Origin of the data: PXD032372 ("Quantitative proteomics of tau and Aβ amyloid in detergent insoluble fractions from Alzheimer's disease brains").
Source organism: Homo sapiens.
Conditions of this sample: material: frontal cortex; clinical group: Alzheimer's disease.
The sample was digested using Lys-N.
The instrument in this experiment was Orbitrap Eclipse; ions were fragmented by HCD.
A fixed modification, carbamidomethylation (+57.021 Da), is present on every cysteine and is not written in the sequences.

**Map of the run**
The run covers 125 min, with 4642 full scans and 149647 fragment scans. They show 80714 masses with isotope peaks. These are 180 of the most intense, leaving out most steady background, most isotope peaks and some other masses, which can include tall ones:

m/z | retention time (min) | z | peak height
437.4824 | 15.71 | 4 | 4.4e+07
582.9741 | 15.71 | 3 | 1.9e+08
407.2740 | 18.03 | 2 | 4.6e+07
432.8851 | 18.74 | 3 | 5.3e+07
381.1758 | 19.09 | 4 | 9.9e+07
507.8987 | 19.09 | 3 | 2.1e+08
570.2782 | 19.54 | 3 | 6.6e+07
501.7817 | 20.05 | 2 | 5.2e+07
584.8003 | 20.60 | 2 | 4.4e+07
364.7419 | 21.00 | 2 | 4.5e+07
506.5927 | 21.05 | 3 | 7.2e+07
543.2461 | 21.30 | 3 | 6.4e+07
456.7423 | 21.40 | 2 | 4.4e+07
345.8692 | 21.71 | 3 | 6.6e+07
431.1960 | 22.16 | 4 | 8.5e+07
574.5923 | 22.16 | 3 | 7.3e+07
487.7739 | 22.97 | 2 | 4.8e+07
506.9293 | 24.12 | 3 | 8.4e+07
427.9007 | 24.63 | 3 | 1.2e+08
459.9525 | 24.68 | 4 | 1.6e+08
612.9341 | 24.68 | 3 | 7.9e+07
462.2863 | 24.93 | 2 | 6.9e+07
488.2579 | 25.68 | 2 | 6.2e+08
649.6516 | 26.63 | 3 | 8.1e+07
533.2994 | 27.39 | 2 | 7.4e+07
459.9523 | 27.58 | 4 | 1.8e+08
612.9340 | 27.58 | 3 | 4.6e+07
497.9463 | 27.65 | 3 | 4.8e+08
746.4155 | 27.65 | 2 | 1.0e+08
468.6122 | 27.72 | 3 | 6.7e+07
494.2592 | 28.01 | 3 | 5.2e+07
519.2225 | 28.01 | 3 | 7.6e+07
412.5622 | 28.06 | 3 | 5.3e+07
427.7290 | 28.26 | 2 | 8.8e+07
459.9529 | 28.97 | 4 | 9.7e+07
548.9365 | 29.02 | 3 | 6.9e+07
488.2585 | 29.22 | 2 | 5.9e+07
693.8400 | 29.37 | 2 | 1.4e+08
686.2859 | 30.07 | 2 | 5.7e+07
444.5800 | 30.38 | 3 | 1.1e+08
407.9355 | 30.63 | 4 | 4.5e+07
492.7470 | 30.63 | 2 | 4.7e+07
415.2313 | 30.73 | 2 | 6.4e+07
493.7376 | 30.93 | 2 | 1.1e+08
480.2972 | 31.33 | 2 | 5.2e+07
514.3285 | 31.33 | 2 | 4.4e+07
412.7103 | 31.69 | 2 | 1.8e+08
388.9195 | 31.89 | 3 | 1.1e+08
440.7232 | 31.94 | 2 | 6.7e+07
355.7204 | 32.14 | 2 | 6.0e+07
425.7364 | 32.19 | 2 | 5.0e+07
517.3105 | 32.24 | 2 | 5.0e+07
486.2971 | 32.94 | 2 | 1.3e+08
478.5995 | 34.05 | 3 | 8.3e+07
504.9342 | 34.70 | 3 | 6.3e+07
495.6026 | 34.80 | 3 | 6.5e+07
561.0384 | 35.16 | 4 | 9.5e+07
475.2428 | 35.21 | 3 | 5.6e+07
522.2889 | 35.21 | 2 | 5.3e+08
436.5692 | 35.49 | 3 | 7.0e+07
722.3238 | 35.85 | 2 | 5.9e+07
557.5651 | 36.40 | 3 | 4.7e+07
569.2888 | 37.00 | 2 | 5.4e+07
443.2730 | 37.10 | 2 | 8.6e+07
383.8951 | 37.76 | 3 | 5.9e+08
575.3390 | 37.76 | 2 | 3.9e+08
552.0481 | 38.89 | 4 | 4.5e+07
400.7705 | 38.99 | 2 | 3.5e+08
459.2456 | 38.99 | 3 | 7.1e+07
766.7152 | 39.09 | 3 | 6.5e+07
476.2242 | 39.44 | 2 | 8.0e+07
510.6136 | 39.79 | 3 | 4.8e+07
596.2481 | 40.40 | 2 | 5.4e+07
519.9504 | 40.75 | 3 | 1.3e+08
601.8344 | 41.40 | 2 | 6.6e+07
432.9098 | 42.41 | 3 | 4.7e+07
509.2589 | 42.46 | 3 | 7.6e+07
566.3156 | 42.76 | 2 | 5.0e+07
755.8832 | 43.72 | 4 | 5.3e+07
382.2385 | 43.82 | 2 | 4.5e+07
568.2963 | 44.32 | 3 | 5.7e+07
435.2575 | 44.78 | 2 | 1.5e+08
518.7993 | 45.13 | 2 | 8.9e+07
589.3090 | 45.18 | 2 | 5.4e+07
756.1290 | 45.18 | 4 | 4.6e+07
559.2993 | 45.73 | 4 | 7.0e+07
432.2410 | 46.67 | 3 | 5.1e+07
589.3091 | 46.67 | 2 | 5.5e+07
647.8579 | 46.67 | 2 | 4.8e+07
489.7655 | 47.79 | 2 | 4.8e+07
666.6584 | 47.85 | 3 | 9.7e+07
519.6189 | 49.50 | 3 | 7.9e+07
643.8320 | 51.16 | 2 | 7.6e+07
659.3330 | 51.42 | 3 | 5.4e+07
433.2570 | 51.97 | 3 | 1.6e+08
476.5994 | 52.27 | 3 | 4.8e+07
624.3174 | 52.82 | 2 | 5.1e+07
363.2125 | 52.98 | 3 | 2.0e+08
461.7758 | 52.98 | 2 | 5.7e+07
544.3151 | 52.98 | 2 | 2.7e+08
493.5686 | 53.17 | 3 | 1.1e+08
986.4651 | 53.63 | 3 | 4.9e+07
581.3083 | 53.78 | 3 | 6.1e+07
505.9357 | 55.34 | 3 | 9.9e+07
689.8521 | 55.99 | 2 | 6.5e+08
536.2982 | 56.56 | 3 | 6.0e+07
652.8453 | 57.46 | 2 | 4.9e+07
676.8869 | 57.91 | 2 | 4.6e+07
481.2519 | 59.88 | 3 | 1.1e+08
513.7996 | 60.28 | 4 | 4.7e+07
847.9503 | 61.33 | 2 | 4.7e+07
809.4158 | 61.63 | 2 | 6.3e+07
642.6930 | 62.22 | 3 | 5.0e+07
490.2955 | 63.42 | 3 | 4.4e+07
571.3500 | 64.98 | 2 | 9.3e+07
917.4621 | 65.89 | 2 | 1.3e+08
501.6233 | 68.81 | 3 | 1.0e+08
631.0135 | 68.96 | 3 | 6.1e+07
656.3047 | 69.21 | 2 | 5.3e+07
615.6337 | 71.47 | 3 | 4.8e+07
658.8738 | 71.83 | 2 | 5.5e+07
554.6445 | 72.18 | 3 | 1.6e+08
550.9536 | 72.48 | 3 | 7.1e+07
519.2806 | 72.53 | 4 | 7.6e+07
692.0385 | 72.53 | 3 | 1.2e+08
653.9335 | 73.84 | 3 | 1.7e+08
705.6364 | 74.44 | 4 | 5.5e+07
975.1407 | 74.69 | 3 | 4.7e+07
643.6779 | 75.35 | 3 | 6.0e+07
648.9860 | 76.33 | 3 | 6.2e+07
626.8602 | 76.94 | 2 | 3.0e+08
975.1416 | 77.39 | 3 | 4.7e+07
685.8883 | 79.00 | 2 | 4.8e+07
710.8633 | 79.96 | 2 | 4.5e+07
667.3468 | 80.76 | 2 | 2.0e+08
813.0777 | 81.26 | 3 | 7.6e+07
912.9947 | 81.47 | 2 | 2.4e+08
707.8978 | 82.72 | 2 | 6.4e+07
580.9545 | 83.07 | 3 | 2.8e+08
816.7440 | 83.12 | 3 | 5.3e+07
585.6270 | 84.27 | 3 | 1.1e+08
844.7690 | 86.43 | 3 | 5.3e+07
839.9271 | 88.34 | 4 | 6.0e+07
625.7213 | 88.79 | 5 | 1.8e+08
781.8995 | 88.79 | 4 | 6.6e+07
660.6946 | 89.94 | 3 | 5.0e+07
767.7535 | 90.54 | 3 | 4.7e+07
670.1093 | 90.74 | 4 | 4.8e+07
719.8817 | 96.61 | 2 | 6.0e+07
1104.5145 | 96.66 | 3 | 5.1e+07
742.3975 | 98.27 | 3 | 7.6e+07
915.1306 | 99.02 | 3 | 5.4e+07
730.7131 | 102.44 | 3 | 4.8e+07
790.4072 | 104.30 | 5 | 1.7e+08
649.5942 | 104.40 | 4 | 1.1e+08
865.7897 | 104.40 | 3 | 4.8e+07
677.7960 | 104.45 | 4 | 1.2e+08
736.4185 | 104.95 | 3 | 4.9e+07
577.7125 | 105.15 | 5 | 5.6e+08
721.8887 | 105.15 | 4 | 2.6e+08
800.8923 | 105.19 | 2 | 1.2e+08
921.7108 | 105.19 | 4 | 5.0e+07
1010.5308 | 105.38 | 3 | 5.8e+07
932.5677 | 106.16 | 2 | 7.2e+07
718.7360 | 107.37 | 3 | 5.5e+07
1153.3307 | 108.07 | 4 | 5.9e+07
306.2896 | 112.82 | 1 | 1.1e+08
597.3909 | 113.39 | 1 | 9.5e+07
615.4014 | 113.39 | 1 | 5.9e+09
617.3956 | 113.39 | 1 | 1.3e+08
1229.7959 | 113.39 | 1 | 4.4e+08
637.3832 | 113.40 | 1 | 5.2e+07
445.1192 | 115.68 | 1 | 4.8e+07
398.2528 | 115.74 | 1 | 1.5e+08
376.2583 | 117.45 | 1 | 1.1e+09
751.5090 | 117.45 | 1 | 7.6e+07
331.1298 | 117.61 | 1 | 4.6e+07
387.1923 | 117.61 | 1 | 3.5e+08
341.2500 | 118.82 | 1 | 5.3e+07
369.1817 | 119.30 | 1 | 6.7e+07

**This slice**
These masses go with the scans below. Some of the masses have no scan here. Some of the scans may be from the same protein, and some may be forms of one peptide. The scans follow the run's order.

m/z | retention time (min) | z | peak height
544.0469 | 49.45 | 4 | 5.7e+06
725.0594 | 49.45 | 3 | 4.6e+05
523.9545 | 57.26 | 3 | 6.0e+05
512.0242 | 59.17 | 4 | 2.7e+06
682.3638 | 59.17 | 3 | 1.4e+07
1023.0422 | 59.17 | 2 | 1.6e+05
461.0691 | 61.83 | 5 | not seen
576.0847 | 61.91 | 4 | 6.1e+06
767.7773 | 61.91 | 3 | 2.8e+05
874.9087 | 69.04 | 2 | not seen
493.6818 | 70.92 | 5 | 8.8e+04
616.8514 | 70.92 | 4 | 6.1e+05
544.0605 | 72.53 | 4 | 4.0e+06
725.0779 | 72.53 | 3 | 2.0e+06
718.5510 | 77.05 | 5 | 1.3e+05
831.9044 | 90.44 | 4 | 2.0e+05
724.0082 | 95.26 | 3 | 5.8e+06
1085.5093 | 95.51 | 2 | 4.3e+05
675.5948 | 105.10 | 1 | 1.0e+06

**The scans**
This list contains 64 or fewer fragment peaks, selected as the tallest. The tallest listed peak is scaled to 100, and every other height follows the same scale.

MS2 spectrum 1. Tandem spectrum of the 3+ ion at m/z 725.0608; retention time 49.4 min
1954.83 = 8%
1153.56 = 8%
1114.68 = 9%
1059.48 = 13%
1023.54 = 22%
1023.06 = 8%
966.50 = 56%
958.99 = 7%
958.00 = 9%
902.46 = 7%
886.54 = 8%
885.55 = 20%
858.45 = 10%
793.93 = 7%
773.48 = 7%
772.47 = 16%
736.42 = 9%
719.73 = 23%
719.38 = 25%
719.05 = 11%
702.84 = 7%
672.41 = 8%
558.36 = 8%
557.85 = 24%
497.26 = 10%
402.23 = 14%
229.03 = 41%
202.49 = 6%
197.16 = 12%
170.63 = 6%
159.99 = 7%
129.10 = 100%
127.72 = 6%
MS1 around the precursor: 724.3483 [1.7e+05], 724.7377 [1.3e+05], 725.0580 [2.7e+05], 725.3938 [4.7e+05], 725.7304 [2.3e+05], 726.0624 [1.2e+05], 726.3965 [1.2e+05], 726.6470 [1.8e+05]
Match: KISEEDELDTKLTRIPSAK
Probability correct: 0.99
Alternative assignments: n/a
Protein: Astrocytic phosphoprotein PEA-15 (PEA15, Q15121)
Fragment ions: 129.10 = y1-H2O, 402.23 = y4, 557.85 = y10(2+), 719.05 = p-H2O(3+), 719.38 = p-NH3(3+), 736.42 = y13(2+), 772.47 = y7, 793.93 = y14(2+), 858.45 = y15(2+), 885.55 = y8, 966.50 = y17(2+), 1059.48 = b9, 1114.68 = y10

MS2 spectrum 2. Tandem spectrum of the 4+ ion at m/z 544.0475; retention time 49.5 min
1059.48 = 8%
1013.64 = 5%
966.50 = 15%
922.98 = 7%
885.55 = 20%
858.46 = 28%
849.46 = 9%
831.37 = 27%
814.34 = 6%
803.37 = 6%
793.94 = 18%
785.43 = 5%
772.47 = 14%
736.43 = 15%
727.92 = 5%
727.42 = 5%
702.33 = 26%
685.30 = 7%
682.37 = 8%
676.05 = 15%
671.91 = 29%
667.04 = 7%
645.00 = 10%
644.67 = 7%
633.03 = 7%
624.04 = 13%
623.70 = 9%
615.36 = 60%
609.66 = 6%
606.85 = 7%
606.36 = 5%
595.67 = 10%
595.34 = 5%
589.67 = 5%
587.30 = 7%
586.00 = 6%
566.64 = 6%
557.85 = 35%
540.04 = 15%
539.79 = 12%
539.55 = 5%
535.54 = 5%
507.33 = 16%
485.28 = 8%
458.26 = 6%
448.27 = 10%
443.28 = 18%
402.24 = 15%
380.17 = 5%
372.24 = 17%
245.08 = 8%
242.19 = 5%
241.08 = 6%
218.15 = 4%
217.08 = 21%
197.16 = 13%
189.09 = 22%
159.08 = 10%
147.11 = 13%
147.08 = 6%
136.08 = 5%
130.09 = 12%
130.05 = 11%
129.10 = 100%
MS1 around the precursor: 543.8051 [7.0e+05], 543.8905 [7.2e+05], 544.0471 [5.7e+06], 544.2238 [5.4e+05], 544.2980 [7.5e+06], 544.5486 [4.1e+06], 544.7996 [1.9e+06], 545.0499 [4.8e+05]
The same neutral mass as scan 1, in a different charge state and at about the same time. The peaks in common include scan 1's y4, y7, y8, y10(2+), y13(2+), y14(2+), y15(2+) and y17(2+).
Match: KISEEDELDTKLTRIPSAK
Probability correct: 0.99
Alternative assignments: n/a
Protein: Astrocytic phosphoprotein PEA-15 (PEA15, Q15121)
Fragment ions: 129.10 = y1-H2O, 130.09 = y1-NH3, 147.11 = y1, 159.08 = internal SA, 189.09 = internal SE-CO, 217.08 = internal SE, 218.15 = y2, 242.19 = b2, 245.08 = internal ED, 372.24 = y10(3+), 402.24 = y4, 443.28 = y8(2+), 448.27 = y12(3+), 458.26 = b4, 507.33 = y9(2+), 539.55 = p-H2O(4+), 539.79 = p-NH3(4+), 540.04 = p-NH3(4+) iso1, 557.85 = y10(2+), 587.30 = b5, 606.36 = y11-H2O(2+), 606.85 = y11-NH3(2+), 615.36 = y11(2+), 644.67 = y17(3+), 645.00 = y17(3+) iso1, 671.91 = y12(2+), 682.37 = y18(3+), 685.30 = b6-NH3, 702.33 = b6, 727.42 = y13-H2O(2+), 727.92 = y13-H2O(2+) iso1, 736.43 = y13(2+), 772.47 = y7, 785.43 = y14-NH3(2+), 793.94 = y14(2+), 803.37 = a7, 814.34 = b7-NH3, 831.37 = b7, 849.46 = y15-H2O(2+), 858.46 = y15(2+), 885.55 = y8, 922.98 = y16(2+), 966.50 = y17(2+), 1013.64 = y9, 1059.48 = b9

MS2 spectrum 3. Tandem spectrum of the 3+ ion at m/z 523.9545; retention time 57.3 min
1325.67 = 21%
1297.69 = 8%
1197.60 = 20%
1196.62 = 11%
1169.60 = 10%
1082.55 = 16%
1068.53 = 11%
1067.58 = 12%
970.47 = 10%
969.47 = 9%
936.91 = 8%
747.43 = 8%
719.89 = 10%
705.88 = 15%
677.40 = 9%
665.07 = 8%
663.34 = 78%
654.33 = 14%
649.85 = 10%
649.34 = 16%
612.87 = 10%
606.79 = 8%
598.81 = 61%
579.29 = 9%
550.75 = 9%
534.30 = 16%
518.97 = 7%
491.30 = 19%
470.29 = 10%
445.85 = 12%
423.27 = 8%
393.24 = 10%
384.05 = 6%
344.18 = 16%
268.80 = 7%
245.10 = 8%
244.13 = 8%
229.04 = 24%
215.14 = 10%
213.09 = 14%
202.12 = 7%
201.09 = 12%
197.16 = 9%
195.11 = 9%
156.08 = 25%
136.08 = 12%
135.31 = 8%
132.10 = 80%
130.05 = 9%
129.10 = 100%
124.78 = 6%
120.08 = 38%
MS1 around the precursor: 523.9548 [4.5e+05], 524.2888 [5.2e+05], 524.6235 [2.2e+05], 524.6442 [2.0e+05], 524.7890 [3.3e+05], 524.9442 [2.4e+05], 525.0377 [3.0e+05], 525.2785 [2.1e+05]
Match: KDIIRQPSEEEII
Probability correct: 0.99
Alternative assignments: n/a
Protein: Astrocytic phosphoprotein PEA-15 (PEA15, Q15121)
Fragment ions: 132.10 = y1, 244.13 = b2, 470.29 = b4, 534.30 = b9(2+), 598.81 = b10(2+), 654.33 = b11-H2O(2+), 663.34 = b11(2+), 719.89 = b12(2+), 1067.58 = b9, 1082.55 = y9-H2O, 1196.62 = b10, 1325.67 = b11

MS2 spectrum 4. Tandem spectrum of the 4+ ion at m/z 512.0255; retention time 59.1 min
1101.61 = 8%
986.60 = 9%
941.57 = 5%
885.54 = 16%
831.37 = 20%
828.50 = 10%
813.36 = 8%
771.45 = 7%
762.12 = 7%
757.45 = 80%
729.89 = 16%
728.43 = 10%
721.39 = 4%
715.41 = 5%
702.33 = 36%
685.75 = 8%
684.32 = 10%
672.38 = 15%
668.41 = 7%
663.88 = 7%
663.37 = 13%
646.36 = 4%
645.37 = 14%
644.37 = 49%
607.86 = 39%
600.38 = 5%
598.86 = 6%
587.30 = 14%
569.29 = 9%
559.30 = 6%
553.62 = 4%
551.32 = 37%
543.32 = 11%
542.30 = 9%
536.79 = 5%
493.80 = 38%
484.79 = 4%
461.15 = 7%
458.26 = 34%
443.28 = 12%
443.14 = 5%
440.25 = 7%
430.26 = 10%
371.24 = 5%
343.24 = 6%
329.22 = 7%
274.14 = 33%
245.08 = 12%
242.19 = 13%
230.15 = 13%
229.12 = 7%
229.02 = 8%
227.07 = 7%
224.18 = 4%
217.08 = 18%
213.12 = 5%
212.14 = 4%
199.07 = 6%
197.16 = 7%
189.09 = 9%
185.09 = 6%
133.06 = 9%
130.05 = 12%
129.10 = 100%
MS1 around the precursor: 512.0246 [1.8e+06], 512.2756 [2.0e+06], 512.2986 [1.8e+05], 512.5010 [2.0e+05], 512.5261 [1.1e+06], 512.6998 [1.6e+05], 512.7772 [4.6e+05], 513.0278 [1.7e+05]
Compared with scan 1, this peptide measures about 128.09 Da lighter. Moved by the same mass, divided by the ion's charge: that scan's y4 to 274.14 (y3 here), y7 to 644.37 (y6 here), y8 to 757.45 (y7 here), y10 to 986.60 (y9 here), y10(2+) to 493.80 (y9(2+) here).
Match: KISEEDELDTKLTRIPSA
Probability correct: 0.99
Alternative assignments: n/a
Protein: Astrocytic phosphoprotein PEA-15 (PEA15, Q15121)
Fragment ions: 185.09 = internal PS, 189.09 = internal SE-CO, 199.07 = internal SE-H2O, 212.14 = internal TK-H2O, 217.08 = internal SE, 224.18 = b2-H2O, 227.07 = internal ED-H2O, 229.12 = internal LD, 230.15 = internal TK, 242.19 = b2, 245.08 = internal ED, 274.14 = y3, 329.22 = b3, 371.24 = internal LTR, 430.26 = a4, 440.25 = b4-H2O, 443.28 = y8(2+), 458.26 = b4, 461.15 = internal SEED, 484.79 = y9-H2O(2+), 493.80 = y9(2+), 542.30 = y10-H2O(2+), 543.32 = y5, 551.32 = y10(2+), 553.62 = b14(3+), 559.30 = a5, 569.29 = b5-H2O, 587.30 = b5, 598.86 = y11-H2O(2+), 607.86 = y11(2+), 644.37 = y6, 663.37 = y12-H2O(2+), 672.38 = y12(2+), 684.32 = b6-H2O, 702.33 = b6, 721.39 = y13-NH3(2+), 729.89 = y13(2+), 757.45 = y7, 813.36 = b7-H2O, 831.37 = b7, 885.54 = y8, 986.60 = y9, 1101.61 = y10

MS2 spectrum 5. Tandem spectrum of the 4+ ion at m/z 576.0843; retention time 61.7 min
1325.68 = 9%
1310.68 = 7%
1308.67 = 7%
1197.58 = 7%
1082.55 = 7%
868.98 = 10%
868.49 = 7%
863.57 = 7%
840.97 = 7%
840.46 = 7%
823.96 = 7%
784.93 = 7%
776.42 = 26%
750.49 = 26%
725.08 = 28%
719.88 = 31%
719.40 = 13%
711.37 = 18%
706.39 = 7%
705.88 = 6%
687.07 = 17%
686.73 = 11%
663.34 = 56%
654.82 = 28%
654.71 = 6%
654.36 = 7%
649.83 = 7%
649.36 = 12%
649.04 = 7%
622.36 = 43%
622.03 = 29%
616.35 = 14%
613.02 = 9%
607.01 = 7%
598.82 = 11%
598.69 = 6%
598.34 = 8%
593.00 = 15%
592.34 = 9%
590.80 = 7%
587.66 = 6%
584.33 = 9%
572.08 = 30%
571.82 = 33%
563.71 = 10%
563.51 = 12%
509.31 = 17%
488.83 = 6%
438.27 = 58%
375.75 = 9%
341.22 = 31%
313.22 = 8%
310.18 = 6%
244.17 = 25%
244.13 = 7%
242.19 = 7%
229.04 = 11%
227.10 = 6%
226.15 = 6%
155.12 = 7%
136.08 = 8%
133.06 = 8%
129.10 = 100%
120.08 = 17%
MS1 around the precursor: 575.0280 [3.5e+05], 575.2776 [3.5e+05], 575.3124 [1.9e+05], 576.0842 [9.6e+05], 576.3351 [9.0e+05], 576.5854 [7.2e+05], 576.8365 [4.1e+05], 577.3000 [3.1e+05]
Against scan 3, this peptide measures about 731.47 Da heavier. Shared peaks include that scan's b2, b10(2+), b11, b11(2+) and b12(2+). Shifted by that mass: that scan's y1 to 863.57 (y8 here).
Match: KDIIRQPSEEEIIKLAPPPK
Probability correct: 0.99
Alternative assignments: n/a
Protein: Astrocytic phosphoprotein PEA-15 (PEA15, Q15121)
Fragment ions: 129.10 = y1-H2O, 226.15 = y2-H2O, 227.10 = b2-NH3, 242.19 = internal IK, 244.13 = b2, 244.17 = y2, 313.22 = internal KLA, 341.22 = y3, 375.75 = y7(2+), 438.27 = y4, 488.83 = y9(2+), 509.31 = y5, 571.82 = p-NH3(4+), 572.08 = p-NH3(4+) iso1, 598.34 = b15(3+), 598.82 = b10(2+), 622.03 = b16(3+), 622.36 = b16(3+) iso1, 649.04 = y17(3+), 654.36 = b17(3+), 654.82 = b11-NH3(2+), 663.34 = b11(2+), 686.73 = b18(3+), 687.07 = b18(3+) iso1, 711.37 = b12-NH3(2+), 719.88 = b12(2+), 725.08 = y19(3+), 750.49 = y7, 776.42 = b13(2+), 863.57 = y8, 1325.68 = b11

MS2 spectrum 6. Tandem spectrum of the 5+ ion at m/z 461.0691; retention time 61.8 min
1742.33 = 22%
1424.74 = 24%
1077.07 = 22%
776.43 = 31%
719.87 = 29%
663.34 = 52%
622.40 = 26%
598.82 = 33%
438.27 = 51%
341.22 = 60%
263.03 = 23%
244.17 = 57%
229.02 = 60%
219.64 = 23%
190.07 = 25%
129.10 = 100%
The same neutral mass as scan 5, at another charge and at about the same time. Recurring here: that scan's b10(2+), b11(2+), b12(2+), b13(2+), y2, y3 and y4.
Match: KDIIRQPSEEEIIKLAPPPK
Probability correct: 0.90
Alternative assignments: n/a
Protein: Astrocytic phosphoprotein PEA-15 (PEA15, Q15121)
Fragment ions: 129.10 = y1-H2O, 219.64 = y4(2+), 244.17 = y2, 341.22 = y3, 438.27 = y4, 598.82 = b10(2+), 622.40 = y6, 663.34 = b11(2+), 719.87 = b12(2+), 776.43 = b13(2+)

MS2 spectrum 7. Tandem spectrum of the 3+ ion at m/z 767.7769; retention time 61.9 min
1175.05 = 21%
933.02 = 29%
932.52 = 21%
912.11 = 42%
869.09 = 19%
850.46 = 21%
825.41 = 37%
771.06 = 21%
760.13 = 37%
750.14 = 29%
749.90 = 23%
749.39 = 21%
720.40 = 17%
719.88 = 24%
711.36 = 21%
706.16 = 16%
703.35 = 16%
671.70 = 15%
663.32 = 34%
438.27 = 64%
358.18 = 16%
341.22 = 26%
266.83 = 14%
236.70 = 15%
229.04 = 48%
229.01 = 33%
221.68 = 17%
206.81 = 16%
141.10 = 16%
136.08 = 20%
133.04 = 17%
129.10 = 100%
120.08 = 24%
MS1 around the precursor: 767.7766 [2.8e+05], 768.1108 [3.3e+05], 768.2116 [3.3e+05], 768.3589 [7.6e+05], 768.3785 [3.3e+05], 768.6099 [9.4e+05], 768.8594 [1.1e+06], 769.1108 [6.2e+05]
Same neutral mass as scan 6, in a different charge state and at about the same time. The peaks in common include scan 6's b12(2+), y3 and y4.
Match: KDIIRQPSEEEIIKLAPPPK
Probability correct: 0.60
Alternative assignments: n/a
Protein: Astrocytic phosphoprotein PEA-15 (PEA15, Q15121), if the peptide is right
Fragment ions: 129.10 = y1-H2O, 341.22 = y3, 438.27 = y4, 711.36 = b12-NH3(2+), 719.88 = b12(2+), 932.52 = b16(2+), 933.02 = b16(2+) iso1

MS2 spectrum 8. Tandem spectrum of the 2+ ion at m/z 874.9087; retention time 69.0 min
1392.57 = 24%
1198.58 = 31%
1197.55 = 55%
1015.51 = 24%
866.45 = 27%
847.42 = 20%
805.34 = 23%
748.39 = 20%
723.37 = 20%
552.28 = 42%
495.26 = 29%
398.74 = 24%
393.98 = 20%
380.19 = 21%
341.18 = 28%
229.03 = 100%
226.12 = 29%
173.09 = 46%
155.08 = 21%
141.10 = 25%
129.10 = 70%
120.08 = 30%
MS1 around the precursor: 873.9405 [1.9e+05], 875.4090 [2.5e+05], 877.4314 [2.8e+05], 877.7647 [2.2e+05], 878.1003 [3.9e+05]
Match: KFAFSSEDEGVGPGPAGP
Probability correct: 0.60
Alternative assignments: n/a
Protein: Microtubule-associated serine/threonine-protein kinase 3 (MAST3, O60307), if the peptide is right
Fragment ions: 120.08 = Imm-F, 155.08 = y2-H2O, 173.09 = y2, 341.18 = y4, 380.19 = internal PGPAG, 495.26 = y6, 552.28 = y7, 1197.55 = b11

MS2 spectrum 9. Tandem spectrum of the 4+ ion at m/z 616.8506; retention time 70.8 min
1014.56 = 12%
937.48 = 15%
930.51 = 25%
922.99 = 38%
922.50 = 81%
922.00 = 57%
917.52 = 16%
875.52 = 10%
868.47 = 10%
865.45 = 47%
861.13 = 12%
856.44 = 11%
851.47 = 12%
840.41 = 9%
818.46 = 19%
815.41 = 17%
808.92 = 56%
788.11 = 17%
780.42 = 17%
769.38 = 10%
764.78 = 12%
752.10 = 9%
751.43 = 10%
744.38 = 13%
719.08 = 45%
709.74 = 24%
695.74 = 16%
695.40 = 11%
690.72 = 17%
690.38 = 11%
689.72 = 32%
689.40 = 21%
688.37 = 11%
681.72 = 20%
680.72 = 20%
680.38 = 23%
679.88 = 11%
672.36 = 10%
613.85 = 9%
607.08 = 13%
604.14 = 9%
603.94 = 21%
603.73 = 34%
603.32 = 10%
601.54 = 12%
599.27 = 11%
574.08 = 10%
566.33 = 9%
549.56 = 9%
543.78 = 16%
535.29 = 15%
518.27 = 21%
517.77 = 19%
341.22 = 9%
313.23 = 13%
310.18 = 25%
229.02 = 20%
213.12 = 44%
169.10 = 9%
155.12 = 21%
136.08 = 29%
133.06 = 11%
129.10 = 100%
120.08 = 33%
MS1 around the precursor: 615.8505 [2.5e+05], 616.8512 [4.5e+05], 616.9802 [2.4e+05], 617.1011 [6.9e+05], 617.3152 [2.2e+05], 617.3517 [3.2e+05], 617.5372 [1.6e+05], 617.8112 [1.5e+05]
Match: KYKDIIRQPSEEEIIKLAPPP
Probability correct: 0.90
Alternative assignments: n/a
Protein: Astrocytic phosphoprotein PEA-15 (PEA15, Q15121)
Fragment ions: 136.08 = Imm-Y, 213.12 = y2, 310.18 = y3, 313.23 = internal KLA, 518.27 = b4-NH3, 535.29 = b4, 679.88 = b11(2+), 695.40 = b17(3+), 695.74 = b17(3+) iso1, 719.08 = b18(3+), 744.38 = b12(2+), 751.43 = b19(3+), 808.92 = b13(2+), 856.44 = b14-H2O(2+), 865.45 = b14(2+), 922.00 = b15(2+), 922.50 = b15(2+) iso1, 1014.56 = y18-NH3(2+)

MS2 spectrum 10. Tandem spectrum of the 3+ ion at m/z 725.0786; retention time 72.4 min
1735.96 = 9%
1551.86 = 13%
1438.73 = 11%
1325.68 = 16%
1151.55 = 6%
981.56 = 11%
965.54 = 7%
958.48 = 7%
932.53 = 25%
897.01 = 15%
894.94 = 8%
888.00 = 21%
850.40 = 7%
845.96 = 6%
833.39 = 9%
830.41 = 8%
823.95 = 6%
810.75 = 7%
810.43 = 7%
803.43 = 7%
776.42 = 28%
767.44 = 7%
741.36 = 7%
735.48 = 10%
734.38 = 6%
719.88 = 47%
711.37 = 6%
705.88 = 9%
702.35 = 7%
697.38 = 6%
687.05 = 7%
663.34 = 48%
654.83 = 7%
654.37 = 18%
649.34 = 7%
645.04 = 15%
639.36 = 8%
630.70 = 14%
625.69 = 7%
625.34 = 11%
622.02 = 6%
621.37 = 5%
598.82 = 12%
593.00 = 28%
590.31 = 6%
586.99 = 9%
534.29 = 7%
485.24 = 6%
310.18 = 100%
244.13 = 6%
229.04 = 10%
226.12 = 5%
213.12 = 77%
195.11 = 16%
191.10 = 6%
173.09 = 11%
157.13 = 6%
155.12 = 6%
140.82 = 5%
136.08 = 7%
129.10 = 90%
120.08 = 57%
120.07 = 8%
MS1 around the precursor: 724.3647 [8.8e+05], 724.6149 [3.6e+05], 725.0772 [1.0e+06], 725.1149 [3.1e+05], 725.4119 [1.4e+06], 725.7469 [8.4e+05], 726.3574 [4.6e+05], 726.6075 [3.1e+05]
Compared with scan 5, this peptide measures about 128.09 Da lighter. The peaks in common include that scan's b2, b10(2+), b11, b11(2+), b12(2+) and b13(2+). Shifted by that mass: that scan's y3 to 213.12 (y2 here), y4 to 310.18 (y3 here), y8 to 735.48 (y7 here).
Match: KDIIRQPSEEEIIKLAPPP
Probability correct: 0.99
Alternative assignments: n/a
Protein: Astrocytic phosphoprotein PEA-15 (PEA15, Q15121)
Fragment ions: 195.11 = y2-H2O, 213.12 = y2, 226.12 = b2-H2O, 244.13 = b2, 310.18 = y3, 534.29 = b9(2+), 590.31 = b10-NH3(2+), 598.82 = b10(2+), 654.83 = b11-NH3(2+), 663.34 = b11(2+), 711.37 = b12-NH3(2+), 719.88 = b12(2+), 735.48 = y7, 776.42 = b13(2+), 888.00 = b15-H2O(2+), 897.01 = b15(2+), 932.53 = b16(2+), 965.54 = y17(2+), 1325.68 = b11, 1438.73 = b12, 1551.86 = b13

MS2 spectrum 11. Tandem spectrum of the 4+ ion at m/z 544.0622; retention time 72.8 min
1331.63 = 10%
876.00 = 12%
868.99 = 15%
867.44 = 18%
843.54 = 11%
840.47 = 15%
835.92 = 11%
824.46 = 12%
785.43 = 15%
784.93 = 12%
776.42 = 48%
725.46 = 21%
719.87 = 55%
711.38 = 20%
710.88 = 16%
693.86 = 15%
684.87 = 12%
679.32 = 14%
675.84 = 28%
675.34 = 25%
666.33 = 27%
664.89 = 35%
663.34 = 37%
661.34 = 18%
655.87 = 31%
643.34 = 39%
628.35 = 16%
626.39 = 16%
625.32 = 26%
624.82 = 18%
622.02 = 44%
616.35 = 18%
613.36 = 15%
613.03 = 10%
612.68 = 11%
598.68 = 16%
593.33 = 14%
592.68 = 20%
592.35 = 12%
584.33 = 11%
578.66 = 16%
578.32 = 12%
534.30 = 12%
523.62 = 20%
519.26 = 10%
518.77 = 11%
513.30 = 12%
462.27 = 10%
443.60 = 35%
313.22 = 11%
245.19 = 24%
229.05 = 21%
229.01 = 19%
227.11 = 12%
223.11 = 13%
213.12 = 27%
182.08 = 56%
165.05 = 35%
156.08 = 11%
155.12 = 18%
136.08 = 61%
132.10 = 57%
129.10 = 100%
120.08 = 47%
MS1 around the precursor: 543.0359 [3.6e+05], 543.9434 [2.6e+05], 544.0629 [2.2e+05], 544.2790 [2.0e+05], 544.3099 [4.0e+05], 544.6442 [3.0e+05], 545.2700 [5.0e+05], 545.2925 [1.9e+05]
The same neutral mass as scan 10, in a different charge state and at about the same time. Shared peaks include scan 10's b9(2+), b11(2+), b12(2+), b13(2+) and y2.
Match: KDIIRQPSEEEIIKLAPPP
Probability correct: 0.90
Alternative assignments: n/a
Protein: Astrocytic phosphoprotein PEA-15 (PEA15, Q15121)
Fragment ions: 213.12 = y2, 534.30 = b9(2+), 622.02 = b16(3+), 626.39 = b5, 663.34 = b11(2+), 710.88 = b12-H2O(2+), 711.38 = b12-NH3(2+), 719.87 = b12(2+), 776.42 = b13(2+), 840.47 = b14(2+)

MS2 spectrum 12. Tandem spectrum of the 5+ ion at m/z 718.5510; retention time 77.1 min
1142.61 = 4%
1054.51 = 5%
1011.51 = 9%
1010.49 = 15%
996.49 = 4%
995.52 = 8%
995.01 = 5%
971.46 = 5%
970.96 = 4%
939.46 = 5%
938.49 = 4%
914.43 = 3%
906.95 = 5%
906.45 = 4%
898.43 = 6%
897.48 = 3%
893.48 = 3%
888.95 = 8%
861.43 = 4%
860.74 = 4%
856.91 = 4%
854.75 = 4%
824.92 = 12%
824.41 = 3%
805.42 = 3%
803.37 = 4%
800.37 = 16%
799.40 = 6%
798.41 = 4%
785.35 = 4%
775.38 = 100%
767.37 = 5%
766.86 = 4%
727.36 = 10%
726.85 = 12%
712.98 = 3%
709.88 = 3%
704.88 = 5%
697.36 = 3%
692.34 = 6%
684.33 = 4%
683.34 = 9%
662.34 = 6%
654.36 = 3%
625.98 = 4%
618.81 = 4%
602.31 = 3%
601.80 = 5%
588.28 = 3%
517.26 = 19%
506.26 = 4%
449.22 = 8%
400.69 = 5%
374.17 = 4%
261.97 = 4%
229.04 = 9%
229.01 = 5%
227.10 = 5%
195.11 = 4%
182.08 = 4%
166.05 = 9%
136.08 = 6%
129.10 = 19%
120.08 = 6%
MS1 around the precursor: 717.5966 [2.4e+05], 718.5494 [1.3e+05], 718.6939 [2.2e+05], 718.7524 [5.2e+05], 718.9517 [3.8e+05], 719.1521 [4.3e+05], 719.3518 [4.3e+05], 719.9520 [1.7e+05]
Match: KHSSSCLPLPEFVDNTQVPSYCLNARGEGAVR
Probability correct: 0.90
Alternative assignments: n/a
Protein: TBC1 domain family member 24 (TBC1D24, Q9ULP9)
Fragment ions: 120.08 = Imm-F, 136.08 = Imm-Y, 227.10 = internal PE, 374.17 = internal PEF, 400.69 = b7(2+), 449.22 = b8(2+), 517.26 = y14(3+), 601.80 = y11(2+), 618.81 = b11(2+), 683.34 = y12(2+), 692.34 = b12(2+), 726.85 = y13(2+), 766.86 = y14-NH3(2+), 767.37 = y14-NH3(2+) iso1, 775.38 = y14(2+), 798.41 = y8-NH3, 799.40 = b14(2+), 800.37 = b7, 824.92 = y15(2+), 888.95 = y16(2+), 898.43 = b16-NH3(2+), 906.95 = b16(2+), 939.46 = y17(2+), 970.96 = b17(2+), 971.46 = b17(2+) iso1, 996.49 = y18(2+), 1010.49 = b9

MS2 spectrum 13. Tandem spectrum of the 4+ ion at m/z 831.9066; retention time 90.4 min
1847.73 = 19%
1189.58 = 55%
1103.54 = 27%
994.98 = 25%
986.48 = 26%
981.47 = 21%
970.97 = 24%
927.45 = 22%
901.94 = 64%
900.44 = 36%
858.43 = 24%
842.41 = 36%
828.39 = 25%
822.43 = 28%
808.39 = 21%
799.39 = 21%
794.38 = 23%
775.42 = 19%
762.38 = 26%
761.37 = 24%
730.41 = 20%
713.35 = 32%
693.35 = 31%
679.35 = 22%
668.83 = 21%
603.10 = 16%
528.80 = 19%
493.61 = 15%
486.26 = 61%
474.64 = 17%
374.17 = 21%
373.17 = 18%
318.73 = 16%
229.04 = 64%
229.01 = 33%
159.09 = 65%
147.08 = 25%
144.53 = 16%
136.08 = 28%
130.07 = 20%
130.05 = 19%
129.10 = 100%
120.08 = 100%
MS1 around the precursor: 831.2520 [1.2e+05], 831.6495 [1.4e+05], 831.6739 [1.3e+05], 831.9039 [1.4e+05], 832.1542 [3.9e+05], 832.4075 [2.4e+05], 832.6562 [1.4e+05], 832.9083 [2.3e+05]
Match: KEDIPSEKSEEITTGSAWFSFLESHNKLD
Probability correct: 0.90
Alternative assignments: n/a
Protein: Astrocytic phosphoprotein PEA-15 (PEA15, Q15121)
Fragment ions: 120.08 = Imm-F, 159.09 = Imm-W, 373.17 = b3, 486.26 = b4, 668.83 = y11(2+), 693.35 = b12(2+), 713.35 = y6, 794.38 = b14(2+), 799.39 = b7, 828.39 = b22(3+), 842.41 = y7, 900.44 = b24(3+), 901.94 = b17(2+), 986.48 = b18-NH3(2+), 994.98 = b18(2+), 1189.58 = y10

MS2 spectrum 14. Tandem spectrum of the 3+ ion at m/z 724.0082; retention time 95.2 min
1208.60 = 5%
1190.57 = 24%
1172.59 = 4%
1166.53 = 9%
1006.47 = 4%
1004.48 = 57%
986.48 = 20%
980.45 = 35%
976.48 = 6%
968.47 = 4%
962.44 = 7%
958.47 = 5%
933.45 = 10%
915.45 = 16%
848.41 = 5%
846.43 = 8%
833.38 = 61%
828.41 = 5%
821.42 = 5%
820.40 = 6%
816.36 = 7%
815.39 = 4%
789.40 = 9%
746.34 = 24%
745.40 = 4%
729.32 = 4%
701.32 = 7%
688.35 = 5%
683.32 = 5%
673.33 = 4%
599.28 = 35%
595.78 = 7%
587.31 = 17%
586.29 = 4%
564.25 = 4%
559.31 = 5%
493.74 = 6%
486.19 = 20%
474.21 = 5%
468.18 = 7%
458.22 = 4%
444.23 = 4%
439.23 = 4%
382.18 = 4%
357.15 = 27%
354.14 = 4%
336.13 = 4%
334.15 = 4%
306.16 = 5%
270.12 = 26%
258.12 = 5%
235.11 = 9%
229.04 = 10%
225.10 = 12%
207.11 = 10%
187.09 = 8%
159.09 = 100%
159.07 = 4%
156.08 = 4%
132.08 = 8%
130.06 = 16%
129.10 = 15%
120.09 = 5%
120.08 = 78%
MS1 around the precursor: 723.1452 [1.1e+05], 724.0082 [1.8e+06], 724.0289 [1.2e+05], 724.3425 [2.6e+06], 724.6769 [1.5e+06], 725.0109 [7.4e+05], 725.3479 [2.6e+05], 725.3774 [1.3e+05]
Match: KSEEITTGSAWFSFLESHN
Probability correct: 0.99
Alternative assignments: n/a
Protein: Astrocytic phosphoprotein PEA-15 (PEA15, Q15121)
Fragment ions: 120.08 = Imm-F, 159.07 = internal TG, 159.09 = Imm-W, 207.11 = internal FS-CO, 225.10 = internal SH, 235.11 = internal FS, 258.12 = internal AW, 270.12 = y2, 306.16 = internal WF-CO, 334.15 = internal WF, 336.13 = internal ESH-H2O, 354.14 = internal ESH, 357.15 = y3, 382.18 = internal FSF, 458.22 = b9-H2O(2+), 468.18 = y4-H2O, 474.21 = b4, 486.19 = y4, 493.74 = b10-H2O(2+), 559.31 = a5, 587.31 = b5, 595.78 = b11(2+), 599.28 = y5, 688.35 = b6, 729.32 = y6-NH3, 746.34 = y6, 789.40 = b7, 816.36 = y7-NH3, 828.41 = b8-H2O, 833.38 = y7, 846.43 = b8, 915.45 = b9-H2O, 933.45 = b9, 962.44 = y8-H2O, 980.45 = y8, 986.48 = b10-H2O, 1004.48 = b10, 1166.53 = y9, 1190.57 = b11

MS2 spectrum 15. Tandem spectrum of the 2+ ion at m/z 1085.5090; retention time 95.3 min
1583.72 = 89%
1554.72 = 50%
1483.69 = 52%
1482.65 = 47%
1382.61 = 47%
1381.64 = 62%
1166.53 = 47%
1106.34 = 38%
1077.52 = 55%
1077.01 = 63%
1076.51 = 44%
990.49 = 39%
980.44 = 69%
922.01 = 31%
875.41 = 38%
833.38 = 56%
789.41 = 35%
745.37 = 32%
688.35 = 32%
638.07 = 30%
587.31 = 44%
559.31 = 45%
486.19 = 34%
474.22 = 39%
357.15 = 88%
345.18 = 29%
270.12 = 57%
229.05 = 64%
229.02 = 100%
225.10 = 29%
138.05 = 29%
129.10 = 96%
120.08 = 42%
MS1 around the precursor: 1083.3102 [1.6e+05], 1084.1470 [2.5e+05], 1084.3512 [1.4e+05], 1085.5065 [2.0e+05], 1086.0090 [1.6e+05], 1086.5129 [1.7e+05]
Same neutral mass as scan 14, in a different charge state and at about the same time. The peaks in common include that scan's b6, b7, y2, y3, y4, y7, y8 and y9.
Match: KSEEITTGSAWFSFLESHN
Probability correct: 0.99
Alternative assignments: n/a
Protein: Astrocytic phosphoprotein PEA-15 (PEA15, Q15121)
Fragment ions: 120.08 = Imm-F, 270.12 = y2, 345.18 = b3, 357.15 = y3, 474.22 = b4, 486.19 = y4, 559.31 = a5, 587.31 = b5, 688.35 = b6, 789.41 = b7, 833.38 = y7, 980.44 = y8, 1076.51 = p-H2O(2+), 1077.01 = p-NH3(2+), 1166.53 = y9, 1381.64 = y12, 1482.65 = y13, 1554.72 = b14-NH3, 1583.72 = y14

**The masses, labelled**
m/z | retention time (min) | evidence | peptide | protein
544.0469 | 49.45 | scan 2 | KISEEDELDTKLTRIPSAK | PEA15
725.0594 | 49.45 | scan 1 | KISEEDELDTKLTRIPSAK | PEA15
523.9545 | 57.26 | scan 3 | KDIIRQPSEEEII | PEA15
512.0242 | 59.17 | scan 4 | KISEEDELDTKLTRIPSA | PEA15
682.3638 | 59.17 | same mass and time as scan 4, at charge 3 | KISEEDELDTKLTRIPSA | PEA15
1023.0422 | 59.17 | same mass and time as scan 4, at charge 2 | KISEEDELDTKLTRIPSA | PEA15
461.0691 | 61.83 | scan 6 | KDIIRQPSEEEIIKLAPPPK | PEA15
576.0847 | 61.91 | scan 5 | KDIIRQPSEEEIIKLAPPPK | PEA15
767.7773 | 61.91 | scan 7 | KDIIRQPSEEEIIKLAPPPK (uncertain) | PEA15, if the peptide is right
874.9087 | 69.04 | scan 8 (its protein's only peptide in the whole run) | KFAFSSEDEGVGPGPAGP (uncertain) | MAST3, if the peptide is right (rests on one peptide)
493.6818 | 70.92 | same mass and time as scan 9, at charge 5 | KYKDIIRQPSEEEIIKLAPPP | PEA15
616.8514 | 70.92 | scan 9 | KYKDIIRQPSEEEIIKLAPPP | PEA15
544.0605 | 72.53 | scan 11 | KDIIRQPSEEEIIKLAPPP | PEA15
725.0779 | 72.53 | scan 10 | KDIIRQPSEEEIIKLAPPP | PEA15
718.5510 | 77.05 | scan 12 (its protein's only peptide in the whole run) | KHSSSCLPLPEFVDNTQVPSYCLNARGEGAVR | TBC1D24 (rests on one peptide)
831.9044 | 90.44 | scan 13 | KEDIPSEKSEEITTGSAWFSFLESHNKLD | PEA15
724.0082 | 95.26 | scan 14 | KSEEITTGSAWFSFLESHN | PEA15
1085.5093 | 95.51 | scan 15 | KSEEITTGSAWFSFLESHN | PEA15
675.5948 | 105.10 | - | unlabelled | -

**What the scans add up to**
- Scans 1, 2, 3, 4, 5, 6, 9, 10, 11, 13, 14 and 15: 8 peptides of Astrocytic phosphoprotein PEA-15 (PEA15, Q15121). These scans cover residues 28-56 and 88-128 of its 130 residues. Scan 7 may belong here too.